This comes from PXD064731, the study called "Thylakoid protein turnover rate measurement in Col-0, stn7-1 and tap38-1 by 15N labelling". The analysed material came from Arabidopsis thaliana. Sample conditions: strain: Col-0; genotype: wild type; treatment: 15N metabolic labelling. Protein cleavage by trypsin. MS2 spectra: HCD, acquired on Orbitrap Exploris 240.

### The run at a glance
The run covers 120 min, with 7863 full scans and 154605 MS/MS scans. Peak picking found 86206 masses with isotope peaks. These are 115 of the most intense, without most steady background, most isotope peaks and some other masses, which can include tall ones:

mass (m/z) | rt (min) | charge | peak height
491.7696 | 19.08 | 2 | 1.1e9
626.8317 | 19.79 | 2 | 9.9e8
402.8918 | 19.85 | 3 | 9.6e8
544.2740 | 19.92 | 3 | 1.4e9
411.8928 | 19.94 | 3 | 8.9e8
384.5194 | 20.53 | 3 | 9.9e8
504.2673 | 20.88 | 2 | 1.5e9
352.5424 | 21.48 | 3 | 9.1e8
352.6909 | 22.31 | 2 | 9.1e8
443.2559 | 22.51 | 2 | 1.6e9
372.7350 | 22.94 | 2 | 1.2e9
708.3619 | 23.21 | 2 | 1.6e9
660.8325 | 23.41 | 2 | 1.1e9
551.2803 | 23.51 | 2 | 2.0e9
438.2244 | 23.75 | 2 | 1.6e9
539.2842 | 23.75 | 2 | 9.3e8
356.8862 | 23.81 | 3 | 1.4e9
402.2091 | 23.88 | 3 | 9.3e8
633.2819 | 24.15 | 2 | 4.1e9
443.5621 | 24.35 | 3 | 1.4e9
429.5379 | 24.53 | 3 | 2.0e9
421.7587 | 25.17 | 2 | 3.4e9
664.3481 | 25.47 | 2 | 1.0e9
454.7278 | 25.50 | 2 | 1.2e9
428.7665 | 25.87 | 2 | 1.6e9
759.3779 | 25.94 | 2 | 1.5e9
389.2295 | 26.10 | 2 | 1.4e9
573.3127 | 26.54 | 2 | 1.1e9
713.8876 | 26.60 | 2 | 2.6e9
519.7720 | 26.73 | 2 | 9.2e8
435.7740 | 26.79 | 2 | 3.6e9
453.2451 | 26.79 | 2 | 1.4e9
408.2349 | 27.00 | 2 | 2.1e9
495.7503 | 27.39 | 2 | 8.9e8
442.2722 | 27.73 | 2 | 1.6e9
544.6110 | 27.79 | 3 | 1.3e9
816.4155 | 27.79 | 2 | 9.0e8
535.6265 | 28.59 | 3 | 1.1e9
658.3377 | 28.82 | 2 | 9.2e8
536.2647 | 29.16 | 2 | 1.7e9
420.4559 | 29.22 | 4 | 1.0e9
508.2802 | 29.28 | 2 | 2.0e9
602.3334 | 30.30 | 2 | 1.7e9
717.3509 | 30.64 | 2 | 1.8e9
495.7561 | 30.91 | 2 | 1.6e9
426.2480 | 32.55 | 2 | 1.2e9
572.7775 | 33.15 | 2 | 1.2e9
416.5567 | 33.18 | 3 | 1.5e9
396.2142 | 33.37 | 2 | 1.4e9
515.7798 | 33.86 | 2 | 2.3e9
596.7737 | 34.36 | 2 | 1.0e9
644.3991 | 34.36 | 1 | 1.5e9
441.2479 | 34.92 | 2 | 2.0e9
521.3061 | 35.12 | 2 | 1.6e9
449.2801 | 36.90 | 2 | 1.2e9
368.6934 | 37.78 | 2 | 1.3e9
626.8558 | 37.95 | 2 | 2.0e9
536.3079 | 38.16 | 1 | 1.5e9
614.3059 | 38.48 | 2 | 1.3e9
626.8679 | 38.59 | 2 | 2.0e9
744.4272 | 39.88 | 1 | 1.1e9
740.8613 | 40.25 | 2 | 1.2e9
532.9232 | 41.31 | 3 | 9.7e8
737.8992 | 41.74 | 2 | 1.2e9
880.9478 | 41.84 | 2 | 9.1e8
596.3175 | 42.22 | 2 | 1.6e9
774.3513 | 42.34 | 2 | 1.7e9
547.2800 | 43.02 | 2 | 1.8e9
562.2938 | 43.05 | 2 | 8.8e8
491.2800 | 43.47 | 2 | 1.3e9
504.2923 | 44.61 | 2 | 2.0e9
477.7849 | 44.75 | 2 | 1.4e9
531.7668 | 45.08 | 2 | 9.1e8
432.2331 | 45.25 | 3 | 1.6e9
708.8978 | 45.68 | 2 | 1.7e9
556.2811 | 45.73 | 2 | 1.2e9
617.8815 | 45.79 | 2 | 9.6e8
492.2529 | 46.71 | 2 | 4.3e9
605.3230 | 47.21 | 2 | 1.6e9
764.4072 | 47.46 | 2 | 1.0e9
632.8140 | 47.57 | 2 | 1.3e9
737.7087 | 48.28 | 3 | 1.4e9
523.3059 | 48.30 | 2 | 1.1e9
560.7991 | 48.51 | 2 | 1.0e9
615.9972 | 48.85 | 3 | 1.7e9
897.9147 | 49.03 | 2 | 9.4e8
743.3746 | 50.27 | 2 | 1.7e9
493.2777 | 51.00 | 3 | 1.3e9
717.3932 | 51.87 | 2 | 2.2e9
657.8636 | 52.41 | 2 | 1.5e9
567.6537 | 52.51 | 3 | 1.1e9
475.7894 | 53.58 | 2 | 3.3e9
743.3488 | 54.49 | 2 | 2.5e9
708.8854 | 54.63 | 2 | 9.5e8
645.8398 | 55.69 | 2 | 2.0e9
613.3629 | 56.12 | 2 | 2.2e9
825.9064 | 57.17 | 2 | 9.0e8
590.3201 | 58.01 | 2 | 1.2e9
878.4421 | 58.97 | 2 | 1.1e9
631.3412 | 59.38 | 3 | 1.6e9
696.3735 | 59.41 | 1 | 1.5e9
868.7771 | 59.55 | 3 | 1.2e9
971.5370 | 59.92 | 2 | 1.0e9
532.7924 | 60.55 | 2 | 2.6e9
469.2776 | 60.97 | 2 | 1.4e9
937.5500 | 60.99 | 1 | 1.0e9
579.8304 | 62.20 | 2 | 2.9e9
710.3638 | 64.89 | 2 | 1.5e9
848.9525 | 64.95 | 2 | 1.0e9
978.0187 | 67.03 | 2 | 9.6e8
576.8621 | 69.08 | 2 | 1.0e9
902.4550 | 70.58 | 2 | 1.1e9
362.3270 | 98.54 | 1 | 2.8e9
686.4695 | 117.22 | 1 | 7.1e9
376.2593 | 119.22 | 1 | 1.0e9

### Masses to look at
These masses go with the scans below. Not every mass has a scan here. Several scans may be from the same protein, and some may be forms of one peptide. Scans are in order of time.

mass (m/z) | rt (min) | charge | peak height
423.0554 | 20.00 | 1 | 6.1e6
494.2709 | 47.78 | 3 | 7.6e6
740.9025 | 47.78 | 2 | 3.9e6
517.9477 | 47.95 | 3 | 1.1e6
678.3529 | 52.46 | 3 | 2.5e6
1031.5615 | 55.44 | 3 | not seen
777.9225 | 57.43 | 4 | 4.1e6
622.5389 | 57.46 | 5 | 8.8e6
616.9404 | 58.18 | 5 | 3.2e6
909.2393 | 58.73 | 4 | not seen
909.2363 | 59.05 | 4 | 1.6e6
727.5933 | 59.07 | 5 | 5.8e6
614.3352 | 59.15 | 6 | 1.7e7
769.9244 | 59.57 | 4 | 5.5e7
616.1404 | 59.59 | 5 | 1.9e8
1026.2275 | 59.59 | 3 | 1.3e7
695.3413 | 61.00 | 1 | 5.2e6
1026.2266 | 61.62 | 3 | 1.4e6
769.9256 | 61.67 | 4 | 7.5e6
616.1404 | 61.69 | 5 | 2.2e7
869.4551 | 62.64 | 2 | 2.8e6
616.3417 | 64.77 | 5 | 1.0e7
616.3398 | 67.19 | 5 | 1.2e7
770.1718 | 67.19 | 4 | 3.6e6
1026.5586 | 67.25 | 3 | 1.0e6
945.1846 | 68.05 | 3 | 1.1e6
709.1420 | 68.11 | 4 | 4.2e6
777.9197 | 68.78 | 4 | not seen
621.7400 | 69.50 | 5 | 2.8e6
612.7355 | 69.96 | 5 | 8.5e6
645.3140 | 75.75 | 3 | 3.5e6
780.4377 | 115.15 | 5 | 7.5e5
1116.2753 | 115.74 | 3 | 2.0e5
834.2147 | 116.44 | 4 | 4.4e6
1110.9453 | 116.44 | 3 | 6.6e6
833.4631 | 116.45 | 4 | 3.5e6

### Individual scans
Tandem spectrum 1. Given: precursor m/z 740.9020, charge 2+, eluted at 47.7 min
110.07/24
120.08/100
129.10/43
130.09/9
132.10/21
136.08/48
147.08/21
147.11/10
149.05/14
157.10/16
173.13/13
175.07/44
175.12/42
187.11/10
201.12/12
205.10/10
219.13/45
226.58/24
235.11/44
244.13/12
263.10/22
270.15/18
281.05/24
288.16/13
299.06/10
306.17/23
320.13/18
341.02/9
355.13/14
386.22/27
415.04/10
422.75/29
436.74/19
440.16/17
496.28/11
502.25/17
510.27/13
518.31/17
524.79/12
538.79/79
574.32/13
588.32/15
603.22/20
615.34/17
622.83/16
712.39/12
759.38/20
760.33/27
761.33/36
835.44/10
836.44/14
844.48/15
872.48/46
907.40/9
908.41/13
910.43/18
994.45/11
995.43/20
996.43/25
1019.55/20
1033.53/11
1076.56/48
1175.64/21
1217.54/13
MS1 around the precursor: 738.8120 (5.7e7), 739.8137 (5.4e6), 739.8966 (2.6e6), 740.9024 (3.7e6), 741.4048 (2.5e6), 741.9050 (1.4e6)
Candidate: LNHHLSGLFGVSSL (confidence 99%)
Matched peaks: 110.07 = imm. H; 120.08 = imm. F; 132.10 = y1; 201.12 = y2-H2O; 219.13 = y2; 244.13 = int GVS; 288.16 = y3-H2O; 306.17 = y3; 436.74 = b8 2+; 502.25 = b4; 510.27 = b9 2+; 538.79 = b10 2+; 588.32 = b11 2+; 615.34 = b5; 622.83 = b12-H2O 2+; 844.48 = a8; 872.48 = b8; 1019.55 = b9; 1076.56 = b10; 1175.64 = b11

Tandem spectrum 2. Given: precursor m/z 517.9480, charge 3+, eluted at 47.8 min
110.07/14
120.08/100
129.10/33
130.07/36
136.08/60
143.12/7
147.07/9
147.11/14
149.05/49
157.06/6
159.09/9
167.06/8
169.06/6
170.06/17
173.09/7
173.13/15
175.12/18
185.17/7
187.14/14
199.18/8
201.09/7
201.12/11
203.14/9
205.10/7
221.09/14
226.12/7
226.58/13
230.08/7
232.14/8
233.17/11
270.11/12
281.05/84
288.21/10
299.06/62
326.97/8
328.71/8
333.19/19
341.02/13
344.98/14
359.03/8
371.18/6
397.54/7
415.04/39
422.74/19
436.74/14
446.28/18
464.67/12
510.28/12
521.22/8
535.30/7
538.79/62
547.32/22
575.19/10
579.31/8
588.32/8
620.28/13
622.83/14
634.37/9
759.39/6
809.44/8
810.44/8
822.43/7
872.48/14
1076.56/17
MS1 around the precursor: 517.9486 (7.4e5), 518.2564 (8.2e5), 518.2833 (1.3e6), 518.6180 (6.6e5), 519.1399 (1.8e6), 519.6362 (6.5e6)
Relative to scan 1, the neutral mass is about 71.03 Da heavier. Recurring here: that scan's b8, b8 2+, b9 2+, b10, b10 2+ and b11 2+. Shifted by that mass: scan 1's y1 to 203.14 (y2 here).
Candidate: LNHHLSGLFGVSSLA (confidence 75%)
Matched peaks: 110.07 = imm. H; 120.08 = imm. F; 203.14 = y2; 436.74 = b8 2+; 510.28 = b9 2+; 538.79 = b10 2+; 579.31 = b11-H2O 2+; 588.32 = b11 2+; 622.83 = b12-H2O 2+; 759.39 = b7; 872.48 = b8; 1076.56 = b10

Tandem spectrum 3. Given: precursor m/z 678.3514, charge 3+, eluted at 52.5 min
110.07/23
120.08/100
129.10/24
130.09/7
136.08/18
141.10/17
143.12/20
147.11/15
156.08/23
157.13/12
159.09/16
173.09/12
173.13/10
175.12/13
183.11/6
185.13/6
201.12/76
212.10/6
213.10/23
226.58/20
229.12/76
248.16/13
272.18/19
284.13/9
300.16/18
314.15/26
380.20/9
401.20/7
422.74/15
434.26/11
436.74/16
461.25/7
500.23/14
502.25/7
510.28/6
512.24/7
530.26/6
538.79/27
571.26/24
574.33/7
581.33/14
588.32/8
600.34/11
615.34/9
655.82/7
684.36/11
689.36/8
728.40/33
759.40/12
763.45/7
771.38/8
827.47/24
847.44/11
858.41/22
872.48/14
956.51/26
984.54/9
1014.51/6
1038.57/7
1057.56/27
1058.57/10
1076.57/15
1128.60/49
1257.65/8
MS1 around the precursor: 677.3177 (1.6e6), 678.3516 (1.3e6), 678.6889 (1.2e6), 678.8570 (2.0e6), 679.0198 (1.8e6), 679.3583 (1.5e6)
Against scan 1, this peptide measures about 552.24 Da heavier. Recurring here: scan 1's b4, b5, b8, b8 2+, b9 2+, b10, b10 2+ and b11 2+. Moved by the same mass: scan 1's y1 to 684.36 (y6 here), y2 to 771.38 (y7 here), y3 to 858.41 (y8 here).
Candidate: LNHHLSGLFGVSSLAWTGH (confidence 99%)
Matched peaks: 110.07 = imm. H; 120.08 = imm. F; 156.08 = y1; 159.09 = imm. W; 213.10 = y2; 314.15 = y3; 380.20 = b7 2+; 436.74 = b8 2+; 500.23 = y4; 502.25 = b4; 510.28 = b9 2+; 538.79 = b10 2+; 571.26 = y5; 588.32 = b11 2+; 615.34 = b5; 684.36 = y6; 759.40 = b7; 771.38 = y7; 858.41 = y8; 872.48 = b8; 1014.51 = y10; 1076.57 = b10

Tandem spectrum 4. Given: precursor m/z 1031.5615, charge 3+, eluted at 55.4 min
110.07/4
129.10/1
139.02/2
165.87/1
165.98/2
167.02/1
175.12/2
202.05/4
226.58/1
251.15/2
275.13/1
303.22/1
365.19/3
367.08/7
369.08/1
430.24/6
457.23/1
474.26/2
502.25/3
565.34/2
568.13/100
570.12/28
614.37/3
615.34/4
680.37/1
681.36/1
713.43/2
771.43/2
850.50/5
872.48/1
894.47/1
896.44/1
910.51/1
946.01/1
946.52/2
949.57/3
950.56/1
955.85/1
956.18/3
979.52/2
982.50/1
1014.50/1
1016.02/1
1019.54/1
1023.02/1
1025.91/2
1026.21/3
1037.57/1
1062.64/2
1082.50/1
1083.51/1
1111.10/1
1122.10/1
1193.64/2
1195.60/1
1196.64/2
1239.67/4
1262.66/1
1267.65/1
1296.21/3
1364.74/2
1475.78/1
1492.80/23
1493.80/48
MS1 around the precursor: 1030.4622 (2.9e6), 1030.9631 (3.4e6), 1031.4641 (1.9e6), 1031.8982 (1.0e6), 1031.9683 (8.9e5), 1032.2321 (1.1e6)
Candidate: LNHHLSGLFGVSSLAW[+15.9949]TGHLVHVAIPASR (confidence 35%)
Matched peaks: 110.07 = imm. H; 175.12 = y1; 365.19 = b3; 430.24 = y4; 474.26 = a4; 502.25 = b4; 614.37 = y6; 615.34 = b5; 713.43 = y7; 771.43 = y14-H2O 2+; 850.50 = y8; 872.48 = b8; 949.57 = y9; 955.85 = y27 3+; 956.18 = y27 3+ 13C; 1016.02 = b19 2+; 1019.54 = b9; 1037.57 = y20 2+; 1062.64 = y10; 1111.10 = y21 2+; 1122.10 = b21 2+; 1239.67 = y24 2+; 1262.66 = b12; 1296.21 = y25 2+; 1364.74 = y26 2+

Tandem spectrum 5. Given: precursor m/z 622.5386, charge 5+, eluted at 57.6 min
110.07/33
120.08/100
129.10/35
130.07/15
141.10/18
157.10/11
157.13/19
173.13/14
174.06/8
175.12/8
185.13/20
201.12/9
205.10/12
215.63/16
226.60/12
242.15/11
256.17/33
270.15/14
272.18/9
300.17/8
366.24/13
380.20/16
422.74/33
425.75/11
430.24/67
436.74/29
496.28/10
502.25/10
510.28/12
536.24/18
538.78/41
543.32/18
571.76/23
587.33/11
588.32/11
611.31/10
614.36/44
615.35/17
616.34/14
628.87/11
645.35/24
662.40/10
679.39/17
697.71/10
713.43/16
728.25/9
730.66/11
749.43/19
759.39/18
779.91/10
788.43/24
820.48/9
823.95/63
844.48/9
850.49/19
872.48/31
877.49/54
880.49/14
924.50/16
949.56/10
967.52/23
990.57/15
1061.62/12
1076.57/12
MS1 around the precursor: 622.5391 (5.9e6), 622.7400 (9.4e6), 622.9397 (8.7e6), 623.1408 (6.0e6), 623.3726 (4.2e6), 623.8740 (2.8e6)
Compared with scan 3, the neutral mass is about 1075.62 Da heavier. Shared peaks include that scan's b7, b7 2+, b8, b8 2+, b9 2+, b10, b10 2+ and b11 2+.
Candidate: LNHHLSGLFGVSSLAW[+31.9898]TGHLVHVAIPASR (confidence 90%)
Matched peaks: 110.07 = imm. H; 120.08 = imm. F; 129.10 = int GV-CO; 157.10 = int GV; 157.13 = int LA-CO; 173.13 = int LS-CO; 175.12 = y1; 185.13 = int LA; 201.12 = int LS; 205.10 = int FG; 215.63 = y4 2+; 380.20 = b7 2+; 425.75 = y8 2+; 430.24 = y4; 436.74 = b8 2+; 502.25 = b4; 510.28 = b9 2+; 538.78 = b10 2+; 543.32 = y5; 587.33 = y16 3+; 588.32 = b11 2+; 614.36 = y6; 616.34 = y17 3+; 628.87 = y12 2+; 645.35 = y18 3+; 679.39 = y13 2+; 713.43 = y7; 759.39 = b7; 779.91 = y14-NH3 2+; 788.43 = y14 2+; 823.95 = y15 2+; 844.48 = a8; 850.49 = y8; 872.48 = b8; 880.49 = y16 2+; 949.56 = y9; 967.52 = y18 2+; 1076.57 = b10

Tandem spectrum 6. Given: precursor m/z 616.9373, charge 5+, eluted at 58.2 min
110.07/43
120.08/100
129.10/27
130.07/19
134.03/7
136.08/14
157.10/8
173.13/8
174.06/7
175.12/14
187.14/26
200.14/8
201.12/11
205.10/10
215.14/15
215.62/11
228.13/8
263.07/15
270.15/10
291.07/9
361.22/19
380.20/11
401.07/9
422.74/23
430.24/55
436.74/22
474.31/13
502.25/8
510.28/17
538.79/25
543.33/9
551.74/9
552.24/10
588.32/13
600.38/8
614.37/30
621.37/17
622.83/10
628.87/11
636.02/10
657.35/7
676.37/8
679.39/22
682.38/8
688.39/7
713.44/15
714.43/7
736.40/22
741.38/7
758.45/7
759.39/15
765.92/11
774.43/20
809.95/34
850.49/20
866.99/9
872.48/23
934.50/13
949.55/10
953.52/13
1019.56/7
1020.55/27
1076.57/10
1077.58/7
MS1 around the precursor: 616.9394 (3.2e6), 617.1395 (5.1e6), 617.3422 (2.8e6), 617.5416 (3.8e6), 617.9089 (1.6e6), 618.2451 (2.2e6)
Compared with scan 5, this peptide measures about 28.01 Da lighter. Recurring here: that scan's y4, y4 2+, y5, y6, y8, y9, y12 2+ and y13 2+. Shifted by that mass, divided by the ion's charge: scan 5's y14 2+ to 774.43, y15 2+ to 809.95, y18 2+ to 953.52, y18 3+ to 636.02.
Candidate: LNHHLSGLFGVSSLAW[+3.9949]TGHLVHVAIPASR (confidence 90%)
Matched peaks: 110.07 = imm. H; 120.08 = imm. F; 129.10 = int GV-CO; 157.10 = int GV; 173.13 = int LS-CO; 175.12 = y1; 200.14 = a2; 201.12 = int LS; 205.10 = int FG; 215.62 = y4 2+; 228.13 = b2; 380.20 = b7 2+; 430.24 = y4; 436.74 = b8 2+; 502.25 = b4; 510.28 = b9 2+; 538.79 = b10 2+; 543.33 = y5; 588.32 = b11 2+; 614.37 = y6; 622.83 = b12-H2O 2+; 628.87 = y12 2+; 636.02 = y18 3+; 679.39 = y13 2+; 741.38 = b7-H2O; 759.39 = b7; 765.92 = y14-NH3 2+; 774.43 = y14 2+; 809.95 = y15 2+; 850.49 = y8; 872.48 = b8; 949.55 = y9; 953.52 = y18 2+; 1076.57 = b10

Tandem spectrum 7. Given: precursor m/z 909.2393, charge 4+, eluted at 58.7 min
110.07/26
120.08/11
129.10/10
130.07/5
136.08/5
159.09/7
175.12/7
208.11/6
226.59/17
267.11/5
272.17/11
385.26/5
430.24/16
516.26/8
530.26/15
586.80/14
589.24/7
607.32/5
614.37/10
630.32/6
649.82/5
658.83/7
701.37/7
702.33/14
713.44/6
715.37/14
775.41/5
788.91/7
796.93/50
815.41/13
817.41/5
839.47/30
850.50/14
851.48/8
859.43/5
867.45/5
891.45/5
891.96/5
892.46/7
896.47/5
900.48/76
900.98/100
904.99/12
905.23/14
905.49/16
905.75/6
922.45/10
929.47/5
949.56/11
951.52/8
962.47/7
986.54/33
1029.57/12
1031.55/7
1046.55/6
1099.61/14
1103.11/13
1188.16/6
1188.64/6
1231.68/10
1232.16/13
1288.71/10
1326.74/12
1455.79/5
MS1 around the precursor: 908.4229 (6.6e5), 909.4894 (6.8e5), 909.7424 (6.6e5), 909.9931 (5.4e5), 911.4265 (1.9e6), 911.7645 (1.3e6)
Compared with scan 5, the neutral mass is about 525.27 Da heavier. Recurring here: scan 5's y1, y4, y6, y7, y8 and y9.
Candidate: NAESRLNHHLSGLFGVSSLAWTGHLVHVAIPASR (confidence 90%)
Matched peaks: 110.07 = imm. H; 120.08 = imm. F; 159.09 = imm. W; 175.12 = y1; 272.17 = y5 2+; 430.24 = y4; 530.26 = b9 2+; 586.80 = b10 2+; 607.32 = b17 3+; 614.37 = y6; 630.32 = b11 2+; 649.82 = b12-H2O 2+; 658.83 = b12 2+; 713.44 = y7; 715.37 = b13 2+; 788.91 = b14 2+; 817.41 = b15 2+; 850.50 = y8; 904.99 = precursor-NH3 4+; 922.45 = b8; 949.56 = y9; 951.52 = y18 2+; 1029.57 = y20 2+; 1103.11 = y21 2+; 1188.16 = y23 2+; 1231.68 = y24 2+

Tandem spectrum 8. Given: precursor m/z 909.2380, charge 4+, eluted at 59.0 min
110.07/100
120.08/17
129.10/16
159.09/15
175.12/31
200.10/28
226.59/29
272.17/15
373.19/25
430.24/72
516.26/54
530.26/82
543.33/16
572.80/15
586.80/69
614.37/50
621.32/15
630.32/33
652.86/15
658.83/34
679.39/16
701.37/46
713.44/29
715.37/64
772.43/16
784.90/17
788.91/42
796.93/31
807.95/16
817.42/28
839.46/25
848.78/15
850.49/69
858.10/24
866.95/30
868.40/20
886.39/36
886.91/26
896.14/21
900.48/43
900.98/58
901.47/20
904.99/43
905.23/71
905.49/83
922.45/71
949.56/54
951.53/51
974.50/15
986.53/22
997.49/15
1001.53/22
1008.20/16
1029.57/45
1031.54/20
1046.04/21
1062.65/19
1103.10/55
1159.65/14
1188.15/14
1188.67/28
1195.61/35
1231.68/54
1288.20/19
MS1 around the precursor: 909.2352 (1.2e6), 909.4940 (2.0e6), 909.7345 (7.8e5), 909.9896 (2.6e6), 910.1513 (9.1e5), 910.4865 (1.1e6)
The same precursor as scan 7 and at about the same time. The peaks in common include scan 7's y7, y8, y9, y18 2+, y20 2+, y21 2+, y23 2+ and y24 2+.
Candidate: NAESRLNHHLSGLFGVSSLAWTGHLVHVAIPASR (confidence 99%)
Matched peaks: 110.07 = imm. H; 120.08 = imm. F; 159.09 = imm. W; 175.12 = y1; 430.24 = y4; 530.26 = b9 2+; 543.33 = y5; 586.80 = b10 2+; 614.37 = y6; 621.32 = b11-H2O 2+; 630.32 = b11 2+; 658.83 = b12 2+; 679.39 = y13 2+; 713.44 = y7; 715.37 = b13 2+; 772.43 = y14 2+; 788.91 = b14 2+; 807.95 = y15 2+; 817.42 = b15 2+; 850.49 = y8; 858.10 = b24 3+; 866.95 = b16 2+; 901.47 = b17-H2O 2+; 904.99 = precursor-NH3 4+; 922.45 = b8; 949.56 = y9; 951.53 = y18 2+; 974.50 = b27 3+; 1001.53 = b19-H2O 2+; 1029.57 = y20 2+; 1046.04 = b20 2+; 1062.65 = y10; 1103.10 = y21 2+; 1159.65 = y22 2+; 1188.15 = y23 2+; 1231.68 = y24 2+; 1288.20 = y25 2+

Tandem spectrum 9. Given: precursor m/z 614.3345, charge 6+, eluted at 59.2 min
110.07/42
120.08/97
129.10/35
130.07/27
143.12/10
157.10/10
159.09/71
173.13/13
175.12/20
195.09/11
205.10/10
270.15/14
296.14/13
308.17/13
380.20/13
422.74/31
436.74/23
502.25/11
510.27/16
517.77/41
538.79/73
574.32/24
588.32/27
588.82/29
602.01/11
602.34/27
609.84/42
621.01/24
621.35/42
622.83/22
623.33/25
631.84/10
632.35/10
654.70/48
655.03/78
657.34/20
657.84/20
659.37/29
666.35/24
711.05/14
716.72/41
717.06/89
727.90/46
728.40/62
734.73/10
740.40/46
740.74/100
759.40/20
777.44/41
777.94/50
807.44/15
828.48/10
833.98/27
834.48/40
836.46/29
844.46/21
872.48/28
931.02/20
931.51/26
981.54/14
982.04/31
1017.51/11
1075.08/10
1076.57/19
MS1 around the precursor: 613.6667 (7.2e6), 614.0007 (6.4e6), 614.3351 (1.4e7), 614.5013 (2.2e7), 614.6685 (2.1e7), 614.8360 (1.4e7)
Compared with scan 3, this peptide measures about 1647.93 Da heavier. Shared peaks include that scan's b7, b7 2+, b8, b8 2+, b9 2+, b10, b10 2+ and b11 2+.
Candidate: LNHHLSGLFGVSSLAWTGHLVHVAIPASRGEYVR (confidence 99%)
Matched peaks: 110.07 = imm. H; 120.08 = imm. F; 129.10 = int GV-CO; 157.10 = int GV; 159.09 = imm. W; 175.12 = y1; 195.09 = int GH; 205.10 = int FG; 296.14 = int TGH; 308.17 = b5 2+; 380.20 = b7 2+; 436.74 = b8 2+; 502.25 = b4; 510.27 = b9 2+; 517.77 = y9 2+; 538.79 = b10 2+; 574.32 = y10 2+; 588.32 = b11 2+; 588.82 = b11 2+ 13C; 602.01 = y16 3+; 609.84 = y11 2+; 621.01 = y17 3+; 621.35 = y17 3+ 13C; 622.83 = b12-H2O 2+; 623.33 = b12-NH3 2+; 631.84 = b12 2+; 654.70 = y18 3+; 655.03 = y18 3+ 13C; 659.37 = y12 2+; 666.35 = b13-H2O 2+; 716.72 = y19 3+; 717.06 = y19 3+ 13C; 727.90 = y13 2+; 728.40 = y13 2+ 13C; 740.40 = y20 3+; 740.74 = y20 3+ 13C; 759.40 = b7; 777.44 = y14 2+; 777.94 = y14 2+ 13C; 833.98 = y15 2+; 834.48 = y15 2+ 13C; 872.48 = b8; 931.02 = y17 2+; 931.51 = y17 2+ 13C; 981.54 = y18 2+; 982.04 = y18 2+ 13C; 1017.51 = y9-NH3; 1076.57 = b10

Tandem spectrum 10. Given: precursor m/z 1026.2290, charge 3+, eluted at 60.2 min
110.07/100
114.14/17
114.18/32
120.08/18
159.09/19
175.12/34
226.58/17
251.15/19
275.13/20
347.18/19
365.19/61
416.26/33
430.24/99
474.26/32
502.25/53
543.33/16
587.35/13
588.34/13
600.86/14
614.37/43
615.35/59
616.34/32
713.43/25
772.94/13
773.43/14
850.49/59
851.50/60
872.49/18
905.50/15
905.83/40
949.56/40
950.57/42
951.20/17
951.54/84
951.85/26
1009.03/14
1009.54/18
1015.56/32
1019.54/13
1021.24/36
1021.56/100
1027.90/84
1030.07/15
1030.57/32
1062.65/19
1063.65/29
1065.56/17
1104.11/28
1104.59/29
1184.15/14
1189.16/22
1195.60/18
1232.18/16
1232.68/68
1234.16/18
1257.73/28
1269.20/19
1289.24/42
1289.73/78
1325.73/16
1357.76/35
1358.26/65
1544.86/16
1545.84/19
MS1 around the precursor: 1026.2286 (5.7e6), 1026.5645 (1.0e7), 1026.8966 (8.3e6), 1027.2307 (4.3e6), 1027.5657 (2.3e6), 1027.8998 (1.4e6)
Compared with scan 6, the neutral mass is about 3.98 Da lighter. Shared peaks include scan 6's b4, b8, y1, y4, y5, y6, y8 and y9. Moved by the same mass, divided by the ion's charge: scan 6's y18 2+ to 951.54.
Candidate: LNHHLSGLFGVSSLAWTGHLVHVAIPASR (confidence 99%)
Matched peaks: 110.07 = imm. H; 120.08 = imm. F; 159.09 = imm. W; 175.12 = y1; 347.18 = b3-H2O; 365.19 = b3; 430.24 = y4; 502.25 = b4; 543.33 = y5; 614.37 = y6; 713.43 = y7; 850.49 = y8; 851.50 = y8 13C; 872.49 = b8; 949.56 = y9; 950.57 = y9 13C; 951.54 = y18 2+; 1019.54 = b9; 1062.65 = y10; 1357.76 = y13

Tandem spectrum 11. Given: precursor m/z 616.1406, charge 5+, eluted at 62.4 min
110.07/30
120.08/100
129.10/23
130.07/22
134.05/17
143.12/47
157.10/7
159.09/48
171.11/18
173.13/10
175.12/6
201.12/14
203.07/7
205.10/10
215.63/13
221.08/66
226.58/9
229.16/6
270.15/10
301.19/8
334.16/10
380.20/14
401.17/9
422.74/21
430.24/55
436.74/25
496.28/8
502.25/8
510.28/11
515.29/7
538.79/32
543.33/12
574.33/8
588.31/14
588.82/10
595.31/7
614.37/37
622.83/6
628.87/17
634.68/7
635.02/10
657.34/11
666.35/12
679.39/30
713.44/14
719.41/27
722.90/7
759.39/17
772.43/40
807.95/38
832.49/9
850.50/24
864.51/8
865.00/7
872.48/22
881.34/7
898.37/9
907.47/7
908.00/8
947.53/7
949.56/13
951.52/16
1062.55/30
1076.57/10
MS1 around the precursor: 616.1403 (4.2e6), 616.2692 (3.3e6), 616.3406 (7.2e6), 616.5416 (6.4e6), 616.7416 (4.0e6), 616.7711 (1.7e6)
The same neutral mass as scan 10, in a different charge state, but 2 min later. The peaks in common include scan 10's y1, y4, y5, y6, y7, y8, y9 and y18 2+.
Candidate: LNHHLSGLFGVSSLAWTGHLVHVAIPASR (confidence 99%)
Matched peaks: 110.07 = imm. H; 120.08 = imm. F; 129.10 = int GV-CO; 157.10 = int GV; 159.09 = imm. W; 173.13 = int LS-CO; 175.12 = y1; 201.12 = int LS; 205.10 = int FG; 215.63 = y4 2+; 380.20 = b7 2+; 430.24 = y4; 436.74 = b8 2+; 502.25 = b4; 510.28 = b9 2+; 515.29 = y14 3+; 538.79 = b10 2+; 543.33 = y5; 614.37 = y6; 622.83 = b12-H2O 2+; 628.87 = y12 2+; 634.68 = y18 3+; 635.02 = y18 3+ 13C; 666.35 = b13-H2O 2+; 679.39 = y13 2+; 713.44 = y7; 722.90 = b14-H2O 2+; 759.39 = b7; 772.43 = y14 2+; 807.95 = y15 2+; 832.49 = y8-H2O; 850.50 = y8; 872.48 = b8; 908.00 = y17 2+; 949.56 = y9; 951.52 = y18 2+; 1076.57 = b10
Looks chimeric with: GIDDIMVSLAAK/2 at m/z 616.83, with 171.11 = b2; 401.17 = b4; 719.41 = y7; 947.53 = y9; 1062.55 = y10

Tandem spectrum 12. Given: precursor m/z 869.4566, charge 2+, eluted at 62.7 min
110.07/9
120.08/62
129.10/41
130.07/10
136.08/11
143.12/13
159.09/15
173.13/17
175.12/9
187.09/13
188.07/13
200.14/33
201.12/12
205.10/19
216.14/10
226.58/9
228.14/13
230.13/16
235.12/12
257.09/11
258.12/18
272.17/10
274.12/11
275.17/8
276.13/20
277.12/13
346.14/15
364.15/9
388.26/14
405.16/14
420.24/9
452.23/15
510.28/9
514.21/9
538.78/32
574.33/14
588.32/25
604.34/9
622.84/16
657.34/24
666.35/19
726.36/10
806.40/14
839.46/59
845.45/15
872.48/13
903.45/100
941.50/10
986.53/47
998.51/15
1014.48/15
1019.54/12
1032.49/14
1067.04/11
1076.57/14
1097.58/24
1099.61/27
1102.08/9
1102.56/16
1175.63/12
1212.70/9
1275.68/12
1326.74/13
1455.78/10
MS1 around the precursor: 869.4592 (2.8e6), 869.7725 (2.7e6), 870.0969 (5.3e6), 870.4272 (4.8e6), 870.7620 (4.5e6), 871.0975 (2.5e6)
Relative to scan 1, the neutral mass is about 257.11 Da heavier. Shared peaks include scan 1's b8, b9, b9 2+, b10, b10 2+, b11 and b11 2+.
Candidate: LNHHLSGLFGVSSLAW (confidence 90%)
Matched peaks: 110.07 = imm. H; 120.08 = imm. F; 159.09 = imm. W; 187.09 = y1-H2O; 200.14 = a2; 205.10 = y1; 228.14 = b2; 258.12 = y2-H2O; 276.13 = y2; 510.28 = b9 2+; 538.78 = b10 2+; 588.32 = b11 2+; 622.84 = b12-H2O 2+; 666.35 = b13-H2O 2+; 872.48 = b8; 1019.54 = b9; 1076.57 = b10; 1175.63 = b11

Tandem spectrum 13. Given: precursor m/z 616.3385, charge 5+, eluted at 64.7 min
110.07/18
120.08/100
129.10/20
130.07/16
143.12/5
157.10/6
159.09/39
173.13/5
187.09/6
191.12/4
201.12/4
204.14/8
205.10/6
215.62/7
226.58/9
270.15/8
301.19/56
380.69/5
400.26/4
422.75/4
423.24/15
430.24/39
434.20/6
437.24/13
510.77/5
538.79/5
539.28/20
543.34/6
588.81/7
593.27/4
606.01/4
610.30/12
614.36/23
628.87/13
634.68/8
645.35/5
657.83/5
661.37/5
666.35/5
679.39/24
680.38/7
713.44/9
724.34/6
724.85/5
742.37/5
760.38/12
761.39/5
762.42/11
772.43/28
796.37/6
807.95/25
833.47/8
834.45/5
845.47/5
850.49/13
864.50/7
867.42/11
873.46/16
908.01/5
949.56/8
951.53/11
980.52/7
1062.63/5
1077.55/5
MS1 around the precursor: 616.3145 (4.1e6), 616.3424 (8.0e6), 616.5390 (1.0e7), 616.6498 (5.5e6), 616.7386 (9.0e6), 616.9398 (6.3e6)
Against scan 11, this peptide measures about 0.99 Da heavier. Shared peaks include that scan's y9, y12 2+, y13 2+, y14 2+, y15 2+, y17 2+, y18 2+ and y18 3+. Moved by the same mass, divided by the ion's charge: that scan's b7 to 760.38, b7 2+ to 380.69, b8 to 873.46, b8 2+ to 437.24, b9 2+ to 510.77.
Candidate: LN[+0.9840]HHLSGLFGVSSLAWTGHLVHVAIPASR (confidence 85%)
Matched peaks: 110.07 = imm. H; 120.08 = imm. F; 129.10 = int GV-CO; 157.10 = int GV; 159.09 = imm. W; 201.12 = a2; 205.10 = int FG; 215.62 = y4 2+; 380.69 = b7 2+; 430.24 = y4; 437.24 = b8 2+; 510.77 = b9 2+; 539.28 = b10 2+; 588.81 = b11 2+; 614.36 = y6; 628.87 = y12 2+; 634.68 = y18 3+; 679.39 = y13 2+; 713.44 = y7; 742.37 = b7-H2O; 760.38 = b7; 772.43 = y14 2+; 807.95 = y15 2+; 833.47 = y8-NH3; 845.47 = a8; 850.49 = y8; 864.50 = y16 2+; 873.46 = b8; 908.01 = y17 2+; 949.56 = y9; 951.53 = y18 2+; 1077.55 = b10

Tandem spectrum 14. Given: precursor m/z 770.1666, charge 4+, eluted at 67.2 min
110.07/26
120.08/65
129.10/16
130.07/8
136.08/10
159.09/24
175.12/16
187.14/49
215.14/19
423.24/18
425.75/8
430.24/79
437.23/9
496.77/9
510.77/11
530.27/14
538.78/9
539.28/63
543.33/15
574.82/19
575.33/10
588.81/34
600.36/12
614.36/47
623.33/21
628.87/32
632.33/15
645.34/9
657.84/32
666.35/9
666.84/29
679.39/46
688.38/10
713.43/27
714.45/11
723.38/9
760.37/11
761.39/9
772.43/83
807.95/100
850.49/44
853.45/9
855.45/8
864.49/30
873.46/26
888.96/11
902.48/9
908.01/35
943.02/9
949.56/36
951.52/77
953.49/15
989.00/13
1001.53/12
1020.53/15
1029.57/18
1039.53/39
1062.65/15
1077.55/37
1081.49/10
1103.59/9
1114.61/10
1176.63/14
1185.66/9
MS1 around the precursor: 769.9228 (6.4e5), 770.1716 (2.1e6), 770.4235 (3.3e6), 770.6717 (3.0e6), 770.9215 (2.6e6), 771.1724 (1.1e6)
Same neutral mass as scan 13, at another charge, but 2 min later. Recurring here: scan 13's y9, y12 2+, y13 2+, y14 2+, y15 2+, y16 2+, y17 2+ and y18 2+.
Candidate: LN[+0.9840]HHLSGLFGVSSLAWTGHLVHVAIPASR (confidence 85%)
Matched peaks: 110.07 = imm. H; 120.08 = imm. F; 159.09 = imm. W; 175.12 = y1; 425.75 = y8 2+; 430.24 = y4; 437.23 = b8 2+; 510.77 = b9 2+; 530.27 = b10-H2O 2+; 539.28 = b10 2+; 543.33 = y5; 588.81 = b11 2+; 600.36 = y11 2+; 614.36 = y6; 623.33 = b12-H2O 2+; 628.87 = y12 2+; 632.33 = b12 2+; 666.84 = b13-H2O 2+; 679.39 = y13 2+; 713.43 = y7; 723.38 = b14-H2O 2+; 760.37 = b7; 772.43 = y14 2+; 807.95 = y15 2+; 850.49 = y8; 855.45 = b8-H2O; 864.49 = y16 2+; 873.46 = b8; 908.01 = y17 2+; 943.02 = y18-NH3 2+; 949.56 = y9; 951.52 = y18 2+; 1020.53 = b9; 1029.57 = y20 2+; 1062.65 = y10; 1077.55 = b10; 1176.63 = b11

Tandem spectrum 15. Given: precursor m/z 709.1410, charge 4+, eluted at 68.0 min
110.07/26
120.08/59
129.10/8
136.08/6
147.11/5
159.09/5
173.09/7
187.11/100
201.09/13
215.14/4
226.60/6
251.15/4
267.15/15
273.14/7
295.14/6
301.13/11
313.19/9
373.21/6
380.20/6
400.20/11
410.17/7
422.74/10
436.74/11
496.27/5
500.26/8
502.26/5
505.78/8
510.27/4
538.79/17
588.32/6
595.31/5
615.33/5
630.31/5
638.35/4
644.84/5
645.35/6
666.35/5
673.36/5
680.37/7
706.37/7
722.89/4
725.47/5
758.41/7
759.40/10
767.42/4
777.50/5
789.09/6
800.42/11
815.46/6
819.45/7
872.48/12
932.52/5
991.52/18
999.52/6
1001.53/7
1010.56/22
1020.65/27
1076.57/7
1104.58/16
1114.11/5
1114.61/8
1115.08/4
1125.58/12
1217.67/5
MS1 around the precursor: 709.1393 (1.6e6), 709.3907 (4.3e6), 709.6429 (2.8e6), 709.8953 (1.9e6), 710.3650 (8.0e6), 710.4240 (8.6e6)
Against scan 10, this peptide measures about 243.13 Da lighter. The peaks in common include scan 10's b4 and b8. Moved by the same mass: that scan's y4 to 187.11 (y2 here).
Candidate: LNHHLSGLFGVSSLAWTGHLVHVAIPA (confidence 90%)
Matched peaks: 110.07 = imm. H; 120.08 = imm. F; 159.09 = imm. W; 187.11 = y2; 251.15 = int HL; 380.20 = b7 2+; 436.74 = b8 2+; 502.26 = b4; 510.27 = b9 2+; 538.79 = b10 2+; 588.32 = b11 2+; 615.33 = b5; 666.35 = b13-H2O 2+; 722.89 = b14-H2O 2+; 758.41 = b15-H2O 2+; 759.40 = b7; 767.42 = b15 2+; 872.48 = b8; 999.52 = b19-NH3 2+; 1001.53 = b9-H2O; 1076.57 = b10; 1114.11 = b21 2+; 1114.61 = b21 2+ 13C

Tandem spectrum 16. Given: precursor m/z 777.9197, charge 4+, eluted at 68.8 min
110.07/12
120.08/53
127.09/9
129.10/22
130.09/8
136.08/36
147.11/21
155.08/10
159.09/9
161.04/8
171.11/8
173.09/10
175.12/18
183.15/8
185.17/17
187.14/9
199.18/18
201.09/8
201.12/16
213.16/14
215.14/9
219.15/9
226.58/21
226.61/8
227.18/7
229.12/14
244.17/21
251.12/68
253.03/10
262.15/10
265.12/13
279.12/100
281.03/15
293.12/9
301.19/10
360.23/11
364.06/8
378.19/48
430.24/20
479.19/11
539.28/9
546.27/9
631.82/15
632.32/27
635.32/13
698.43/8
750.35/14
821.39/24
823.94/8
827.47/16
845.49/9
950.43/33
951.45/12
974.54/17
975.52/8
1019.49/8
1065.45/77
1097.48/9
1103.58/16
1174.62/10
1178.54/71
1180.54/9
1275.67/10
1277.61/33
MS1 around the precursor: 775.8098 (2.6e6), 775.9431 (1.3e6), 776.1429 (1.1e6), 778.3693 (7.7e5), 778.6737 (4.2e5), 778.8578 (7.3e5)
Candidate: unknown

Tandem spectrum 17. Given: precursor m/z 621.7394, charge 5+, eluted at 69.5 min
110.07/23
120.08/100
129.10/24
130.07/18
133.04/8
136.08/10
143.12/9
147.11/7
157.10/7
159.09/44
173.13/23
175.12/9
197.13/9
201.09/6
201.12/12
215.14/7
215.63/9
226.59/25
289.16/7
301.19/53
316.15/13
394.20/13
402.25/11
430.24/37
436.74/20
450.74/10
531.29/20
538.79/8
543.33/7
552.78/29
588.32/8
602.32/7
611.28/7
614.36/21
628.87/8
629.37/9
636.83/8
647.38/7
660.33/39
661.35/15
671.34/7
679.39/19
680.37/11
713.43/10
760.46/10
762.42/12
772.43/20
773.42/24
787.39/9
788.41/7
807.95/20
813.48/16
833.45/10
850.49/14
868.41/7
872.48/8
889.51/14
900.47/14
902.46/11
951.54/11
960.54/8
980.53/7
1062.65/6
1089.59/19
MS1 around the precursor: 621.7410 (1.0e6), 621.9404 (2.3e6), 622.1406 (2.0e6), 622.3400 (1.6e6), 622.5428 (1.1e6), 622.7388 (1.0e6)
Candidate: [+27.9949]-LNHHLSGLFGVSSLAWTGHLVHVAIPASR (confidence 50%)
Matched peaks: 110.07 = imm. H; 120.08 = imm. F; 129.10 = int GV-CO; 157.10 = int GV; 159.09 = imm. W; 173.13 = int LS-CO; 175.12 = y1; 201.12 = int LS; 215.63 = y4 2+; 394.20 = b7 2+; 430.24 = y4; 450.74 = b8 2+; 543.33 = y5; 552.78 = b10 2+; 602.32 = b11 2+; 614.36 = y6; 628.87 = y12 2+; 629.37 = y12 2+ 13C; 636.83 = b12-H2O 2+; 679.39 = y13 2+; 713.43 = y7; 772.43 = y14 2+; 787.39 = b7; 807.95 = y15 2+; 850.49 = y8; 872.48 = a8; 900.47 = b8; 1062.65 = y10

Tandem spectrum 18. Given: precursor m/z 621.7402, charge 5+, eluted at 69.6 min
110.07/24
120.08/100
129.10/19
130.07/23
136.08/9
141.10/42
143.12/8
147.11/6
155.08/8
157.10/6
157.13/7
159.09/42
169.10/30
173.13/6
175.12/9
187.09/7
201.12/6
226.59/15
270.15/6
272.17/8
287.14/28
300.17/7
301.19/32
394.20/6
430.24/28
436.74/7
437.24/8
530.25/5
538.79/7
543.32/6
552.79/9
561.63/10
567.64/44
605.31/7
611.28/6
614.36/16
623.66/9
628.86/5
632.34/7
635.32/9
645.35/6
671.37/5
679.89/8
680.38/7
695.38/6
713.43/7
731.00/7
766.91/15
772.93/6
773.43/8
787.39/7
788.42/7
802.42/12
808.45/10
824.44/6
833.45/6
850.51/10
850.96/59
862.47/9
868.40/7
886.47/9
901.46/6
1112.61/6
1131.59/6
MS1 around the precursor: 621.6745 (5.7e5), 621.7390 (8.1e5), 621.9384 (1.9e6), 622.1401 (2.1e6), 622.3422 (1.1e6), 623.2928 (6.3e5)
Candidate: unassigned

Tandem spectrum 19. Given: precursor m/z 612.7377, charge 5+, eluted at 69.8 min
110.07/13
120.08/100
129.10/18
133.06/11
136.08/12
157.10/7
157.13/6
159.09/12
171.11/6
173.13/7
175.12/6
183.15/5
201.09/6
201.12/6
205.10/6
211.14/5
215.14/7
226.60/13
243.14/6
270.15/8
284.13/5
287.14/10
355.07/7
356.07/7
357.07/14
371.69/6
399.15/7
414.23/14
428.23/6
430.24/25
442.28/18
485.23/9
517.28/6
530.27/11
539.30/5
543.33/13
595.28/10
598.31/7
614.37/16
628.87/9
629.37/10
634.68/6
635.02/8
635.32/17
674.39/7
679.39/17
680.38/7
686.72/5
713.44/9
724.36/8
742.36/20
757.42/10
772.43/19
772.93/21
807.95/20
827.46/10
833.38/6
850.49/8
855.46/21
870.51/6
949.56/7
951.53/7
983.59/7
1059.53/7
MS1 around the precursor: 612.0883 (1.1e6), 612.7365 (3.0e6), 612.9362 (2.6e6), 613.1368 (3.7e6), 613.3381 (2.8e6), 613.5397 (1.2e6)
Against scan 10, this peptide measures about 17.01 Da lighter. Recurring here: that scan's y1, y4, y5, y6, y7, y8, y9 and y18 2+. Shifted by that mass: that scan's b8 to 855.46.
Candidate: LN[-17.0265]HHLSGLFGVSSLAWTGHLVHVAIPASR (confidence 70%)
Matched peaks: 110.07 = imm. H; 120.08 = imm. F; 129.10 = int GV-CO; 157.10 = int GV; 159.09 = imm. W; 171.11 = int GL; 173.13 = int LS-CO; 175.12 = y1; 183.15 = int IP-CO; 201.12 = int LS; 205.10 = int FG; 211.14 = int IP; 371.69 = b7 2+; 428.23 = b8 2+; 430.24 = y4; 485.23 = b4; 530.27 = b10 2+; 543.33 = y5; 598.31 = b5; 614.37 = y6; 628.87 = y12 2+; 629.37 = y12 2+ 13C; 634.68 = y18 3+; 635.02 = y18 3+ 13C; 679.39 = y13 2+; 686.72 = y20 3+; 713.44 = y7; 724.36 = b7-H2O; 742.36 = b7; 772.43 = y14 2+; 772.93 = y14 2+ 13C; 807.95 = y15 2+; 850.49 = y8; 855.46 = b8; 949.56 = y9; 951.53 = y18 2+; 1059.53 = b10

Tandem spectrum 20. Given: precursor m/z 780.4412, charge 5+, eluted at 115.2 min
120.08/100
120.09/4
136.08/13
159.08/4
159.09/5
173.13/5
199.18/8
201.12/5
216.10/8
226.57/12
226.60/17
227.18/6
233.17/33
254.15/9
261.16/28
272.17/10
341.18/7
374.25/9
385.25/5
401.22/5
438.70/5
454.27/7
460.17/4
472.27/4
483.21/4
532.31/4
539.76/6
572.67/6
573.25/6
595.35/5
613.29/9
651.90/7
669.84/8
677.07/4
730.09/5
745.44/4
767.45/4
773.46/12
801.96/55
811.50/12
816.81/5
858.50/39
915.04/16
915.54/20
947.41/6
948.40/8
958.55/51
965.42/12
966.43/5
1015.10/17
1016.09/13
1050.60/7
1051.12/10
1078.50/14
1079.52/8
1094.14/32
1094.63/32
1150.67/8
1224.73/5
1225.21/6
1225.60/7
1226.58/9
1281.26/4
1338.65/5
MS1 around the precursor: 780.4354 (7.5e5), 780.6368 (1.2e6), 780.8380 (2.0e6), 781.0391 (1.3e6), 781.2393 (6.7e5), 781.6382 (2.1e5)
Candidate: TNEDLYTGALFLLFLSALSLIGGWLHLQPKWKPR (confidence 99%)
Matched peaks: 120.08 = imm. F; 136.08 = imm. Y; 159.08 = int TG; 159.09 = imm. W; 173.13 = int LS-CO; 199.18 = int LL-CO; 201.12 = int LS; 216.10 = b2; 227.18 = int LL; 233.17 = int LF-CO; 261.16 = int LF; 374.25 = int LFL; 385.25 = int LSAL; 460.17 = b4; 572.67 = y14 3+; 573.25 = b5; 595.35 = y9 2+; 651.90 = y10 2+; 677.07 = y17 3+; 767.45 = y20 3+; 773.46 = y12 2+; 801.96 = y13 2+; 811.50 = y6; 858.50 = y14 2+; 915.04 = y15 2+; 915.54 = y15 2+ 13C; 947.41 = b9-H2O; 948.40 = b9-NH3; 958.55 = y16 2+; 965.42 = b9; 1015.10 = y17 2+; 1050.60 = y18 2+; 1078.50 = b10; 1094.14 = y19 2+; 1150.67 = y20 2+; 1225.60 = b11; 1338.65 = b12

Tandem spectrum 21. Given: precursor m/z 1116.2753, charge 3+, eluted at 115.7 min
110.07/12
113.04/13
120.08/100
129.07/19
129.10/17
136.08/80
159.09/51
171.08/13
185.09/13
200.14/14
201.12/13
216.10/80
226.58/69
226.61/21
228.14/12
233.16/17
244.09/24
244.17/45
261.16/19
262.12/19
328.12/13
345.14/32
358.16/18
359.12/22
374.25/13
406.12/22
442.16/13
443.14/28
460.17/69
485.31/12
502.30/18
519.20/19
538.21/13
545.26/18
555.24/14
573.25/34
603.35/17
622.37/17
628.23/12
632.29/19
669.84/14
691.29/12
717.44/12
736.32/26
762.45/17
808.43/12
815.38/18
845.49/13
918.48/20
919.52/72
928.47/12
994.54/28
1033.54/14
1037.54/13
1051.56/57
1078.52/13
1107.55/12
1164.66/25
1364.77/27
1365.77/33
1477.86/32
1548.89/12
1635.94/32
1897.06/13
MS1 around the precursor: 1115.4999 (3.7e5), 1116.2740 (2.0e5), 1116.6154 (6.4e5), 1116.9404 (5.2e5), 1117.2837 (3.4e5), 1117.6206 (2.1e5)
Against scan 20, the neutral mass is about 551.37 Da lighter. Shared peaks include that scan's b2, b4, b5 and b10.
Candidate: TNEDLYTGALFLLFLSALSLIGGW[+15.9949]LHLQPK (confidence 70%)
Matched peaks: 110.07 = imm. H; 120.08 = imm. F; 129.07 = int GA; 129.10 = y1-H2O; 136.08 = imm. Y; 159.09 = imm. W; 201.12 = int LS; 216.10 = b2; 228.14 = int IGG; 233.16 = int LF-CO; 244.09 = int NE; 244.17 = y2; 261.16 = int LF; 328.12 = b3-NH3; 345.14 = b3; 358.16 = int EDL; 359.12 = int NED; 442.16 = b4-H2O; 443.14 = b4-NH3; 460.17 = b4; 485.31 = y4; 545.26 = a5; 555.24 = b5-H2O; 573.25 = b5; 622.37 = y5; 736.32 = b6; 994.54 = y8; 1051.56 = y9; 1078.52 = b10; 1164.66 = y10; 1364.77 = y12; 1365.77 = y12 13C; 1477.86 = y13; 1548.89 = y14; 1635.94 = y15

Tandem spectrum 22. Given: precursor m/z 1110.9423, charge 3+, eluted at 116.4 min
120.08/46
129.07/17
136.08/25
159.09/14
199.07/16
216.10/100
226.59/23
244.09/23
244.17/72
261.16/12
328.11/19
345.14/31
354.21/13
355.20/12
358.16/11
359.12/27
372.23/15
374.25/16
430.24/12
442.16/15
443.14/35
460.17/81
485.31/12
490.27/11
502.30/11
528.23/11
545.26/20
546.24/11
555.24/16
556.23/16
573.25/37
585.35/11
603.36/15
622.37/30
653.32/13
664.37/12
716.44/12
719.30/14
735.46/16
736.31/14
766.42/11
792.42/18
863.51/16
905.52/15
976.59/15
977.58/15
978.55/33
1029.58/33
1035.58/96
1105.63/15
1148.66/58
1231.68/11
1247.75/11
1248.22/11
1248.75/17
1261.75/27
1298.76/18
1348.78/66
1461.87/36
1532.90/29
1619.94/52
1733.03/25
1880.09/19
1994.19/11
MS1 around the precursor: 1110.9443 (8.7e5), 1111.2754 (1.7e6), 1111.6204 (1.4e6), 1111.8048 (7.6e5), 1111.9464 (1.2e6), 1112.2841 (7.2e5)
Against scan 20, the neutral mass is about 567.36 Da lighter. Recurring here: that scan's b2, b4 and b5.
Candidate: TNEDLYTGALFLLFLSALSLIGGWLHLQPK (confidence 99%)
Matched peaks: 120.08 = imm. F; 129.07 = int GA; 136.08 = imm. Y; 159.09 = imm. W; 199.07 = b2-NH3; 216.10 = b2; 244.09 = int NE; 244.17 = y2; 261.16 = int LF; 328.11 = b3-NH3; 345.14 = b3; 354.21 = y3-H2O; 355.20 = y3-NH3; 358.16 = int EDL; 359.12 = int NED; 372.23 = y3; 374.25 = int LFL; 442.16 = b4-H2O; 443.14 = b4-NH3; 460.17 = b4; 485.31 = y4; 545.26 = a5; 555.24 = b5-H2O; 556.23 = b5-NH3; 573.25 = b5; 622.37 = y5; 719.30 = b6-NH3; 735.46 = y6; 978.55 = y8; 1035.58 = y9; 1148.66 = y10; 1247.75 = y23 2+; 1261.75 = y11; 1348.78 = y12; 1461.87 = y13; 1532.90 = y14; 1619.94 = y15; 1733.03 = y16; 1880.09 = y17

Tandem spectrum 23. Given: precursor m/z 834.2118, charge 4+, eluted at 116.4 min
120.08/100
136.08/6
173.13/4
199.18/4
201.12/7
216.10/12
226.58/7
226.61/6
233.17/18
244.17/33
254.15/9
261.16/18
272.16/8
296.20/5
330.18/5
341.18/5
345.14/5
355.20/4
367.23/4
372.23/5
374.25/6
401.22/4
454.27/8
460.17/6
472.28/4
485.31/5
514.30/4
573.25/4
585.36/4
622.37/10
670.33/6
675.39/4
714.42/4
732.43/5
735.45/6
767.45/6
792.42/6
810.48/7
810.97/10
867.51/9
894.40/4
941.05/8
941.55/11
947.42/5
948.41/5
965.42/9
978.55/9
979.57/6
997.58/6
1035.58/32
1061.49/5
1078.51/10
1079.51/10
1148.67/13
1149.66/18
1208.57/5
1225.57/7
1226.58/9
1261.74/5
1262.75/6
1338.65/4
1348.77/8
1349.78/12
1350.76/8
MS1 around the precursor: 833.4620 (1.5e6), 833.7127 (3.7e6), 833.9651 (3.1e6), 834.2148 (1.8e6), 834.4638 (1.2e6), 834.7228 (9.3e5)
Candidate: TNEDLYTGALFLLFLSALSLIGGWLHLQPK selected as M+3 (confidence 99%)
Matched peaks: 120.08 = imm. F; 136.08 = imm. Y; 173.13 = int LS-CO; 201.12 = int LS; 216.10 = b2; 233.17 = int LF-CO; 244.17 = y2; 254.15 = int LSA-H2O; 261.16 = int LF; 272.16 = int LSA; 345.14 = b3; 355.20 = y3-NH3; 372.23 = y3; 374.25 = int LFL; 460.17 = b4; 485.31 = y4; 573.25 = b5; 622.37 = y5; 735.45 = y6; 947.42 = b9-H2O; 948.41 = b9-NH3; 965.42 = b9; 978.55 = y8; 1035.58 = y9; 1061.49 = b10-NH3; 1078.51 = b10; 1079.51 = b10 13C; 1148.67 = y10; 1225.57 = b11; 1226.58 = b11 13C; 1261.74 = y11; 1262.75 = y11 13C; 1338.65 = b12; 1348.77 = y12

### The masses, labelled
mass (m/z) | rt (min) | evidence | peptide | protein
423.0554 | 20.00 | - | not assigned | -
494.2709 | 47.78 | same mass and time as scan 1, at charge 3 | LNHHLSGLFGVSSL | psaB
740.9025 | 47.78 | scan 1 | LNHHLSGLFGVSSL | psaB
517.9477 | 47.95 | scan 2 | LNHHLSGLFGVSSLA (uncertain) | psaB, if the peptide is right
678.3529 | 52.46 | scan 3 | LNHHLSGLFGVSSLAWTGH | psaB
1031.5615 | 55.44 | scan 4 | LNHHLSGLFGVSSLAW[+15.9949]TGHLVHVAIPASR (only a guess) | psaB, if the peptide is right
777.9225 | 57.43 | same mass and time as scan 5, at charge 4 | LNHHLSGLFGVSSLAW[+31.9898]TGHLVHVAIPASR | psaB
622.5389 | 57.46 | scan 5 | LNHHLSGLFGVSSLAW[+31.9898]TGHLVHVAIPASR | psaB
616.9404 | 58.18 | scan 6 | LNHHLSGLFGVSSLAW[+3.9949]TGHLVHVAIPASR | psaB
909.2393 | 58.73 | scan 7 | NAESRLNHHLSGLFGVSSLAWTGHLVHVAIPASR | psaB
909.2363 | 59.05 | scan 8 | NAESRLNHHLSGLFGVSSLAWTGHLVHVAIPASR | psaB
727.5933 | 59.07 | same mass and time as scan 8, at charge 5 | NAESRLNHHLSGLFGVSSLAWTGHLVHVAIPASR | psaB
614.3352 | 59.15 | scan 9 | LNHHLSGLFGVSSLAWTGHLVHVAIPASRGEYVR | psaB
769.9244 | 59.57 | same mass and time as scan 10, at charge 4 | LNHHLSGLFGVSSLAWTGHLVHVAIPASR | psaB
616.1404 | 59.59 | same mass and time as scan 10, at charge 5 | LNHHLSGLFGVSSLAWTGHLVHVAIPASR | psaB
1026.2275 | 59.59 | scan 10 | LNHHLSGLFGVSSLAWTGHLVHVAIPASR | psaB
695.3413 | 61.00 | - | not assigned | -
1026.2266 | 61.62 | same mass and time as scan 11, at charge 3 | LNHHLSGLFGVSSLAWTGHLVHVAIPASR | psaB
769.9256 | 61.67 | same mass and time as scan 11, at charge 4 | LNHHLSGLFGVSSLAWTGHLVHVAIPASR | psaB
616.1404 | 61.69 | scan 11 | LNHHLSGLFGVSSLAWTGHLVHVAIPASR | psaB
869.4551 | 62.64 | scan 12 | LNHHLSGLFGVSSLAW | psaB
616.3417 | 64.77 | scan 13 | LN[+0.9840]HHLSGLFGVSSLAWTGHLVHVAIPASR | psaB
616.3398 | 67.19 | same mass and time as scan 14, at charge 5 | LN[+0.9840]HHLSGLFGVSSLAWTGHLVHVAIPASR | psaB
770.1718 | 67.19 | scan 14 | LN[+0.9840]HHLSGLFGVSSLAWTGHLVHVAIPASR | psaB
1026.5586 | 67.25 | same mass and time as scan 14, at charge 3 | LN[+0.9840]HHLSGLFGVSSLAWTGHLVHVAIPASR | psaB
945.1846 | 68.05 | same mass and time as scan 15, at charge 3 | LNHHLSGLFGVSSLAWTGHLVHVAIPA | psaB
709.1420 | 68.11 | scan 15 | LNHHLSGLFGVSSLAWTGHLVHVAIPA | psaB
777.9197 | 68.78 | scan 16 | not assigned | -
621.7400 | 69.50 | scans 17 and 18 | [+27.9949]-LNHHLSGLFGVSSLAWTGHLVHVAIPASR (only a guess) | psaB, if the peptide is right
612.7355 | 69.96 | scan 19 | LN[-17.0265]HHLSGLFGVSSLAWTGHLVHVAIPASR (uncertain) | psaB, if the peptide is right
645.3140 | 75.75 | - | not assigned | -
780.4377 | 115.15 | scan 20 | TNEDLYTGALFLLFLSALSLIGGWLHLQPKWKPR | psaB
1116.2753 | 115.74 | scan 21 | TNEDLYTGALFLLFLSALSLIGGW[+15.9949]LHLQPK (uncertain) | psaB, if the peptide is right
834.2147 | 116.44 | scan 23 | TNEDLYTGALFLLFLSALSLIGGWLHLQPK selected as M+3 | psaB
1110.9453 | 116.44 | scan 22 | TNEDLYTGALFLLFLSALSLIGGWLHLQPK | psaB
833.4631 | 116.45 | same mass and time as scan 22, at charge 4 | TNEDLYTGALFLLFLSALSLIGGWLHLQPK | psaB

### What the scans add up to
- Scans 1, 3, 5, 6, 7, 8, 9, 10, 11, 12, 13, 14, 15, 20, 22 and 23: 9 peptides of Photosystem I P700 chlorophyll a apoprotein A2 (psaB, P56767). These scans cover residues 131-164 and 170-208 of its 734 residues. Scans 2, 4, 17, 19 and 21 may belong here too.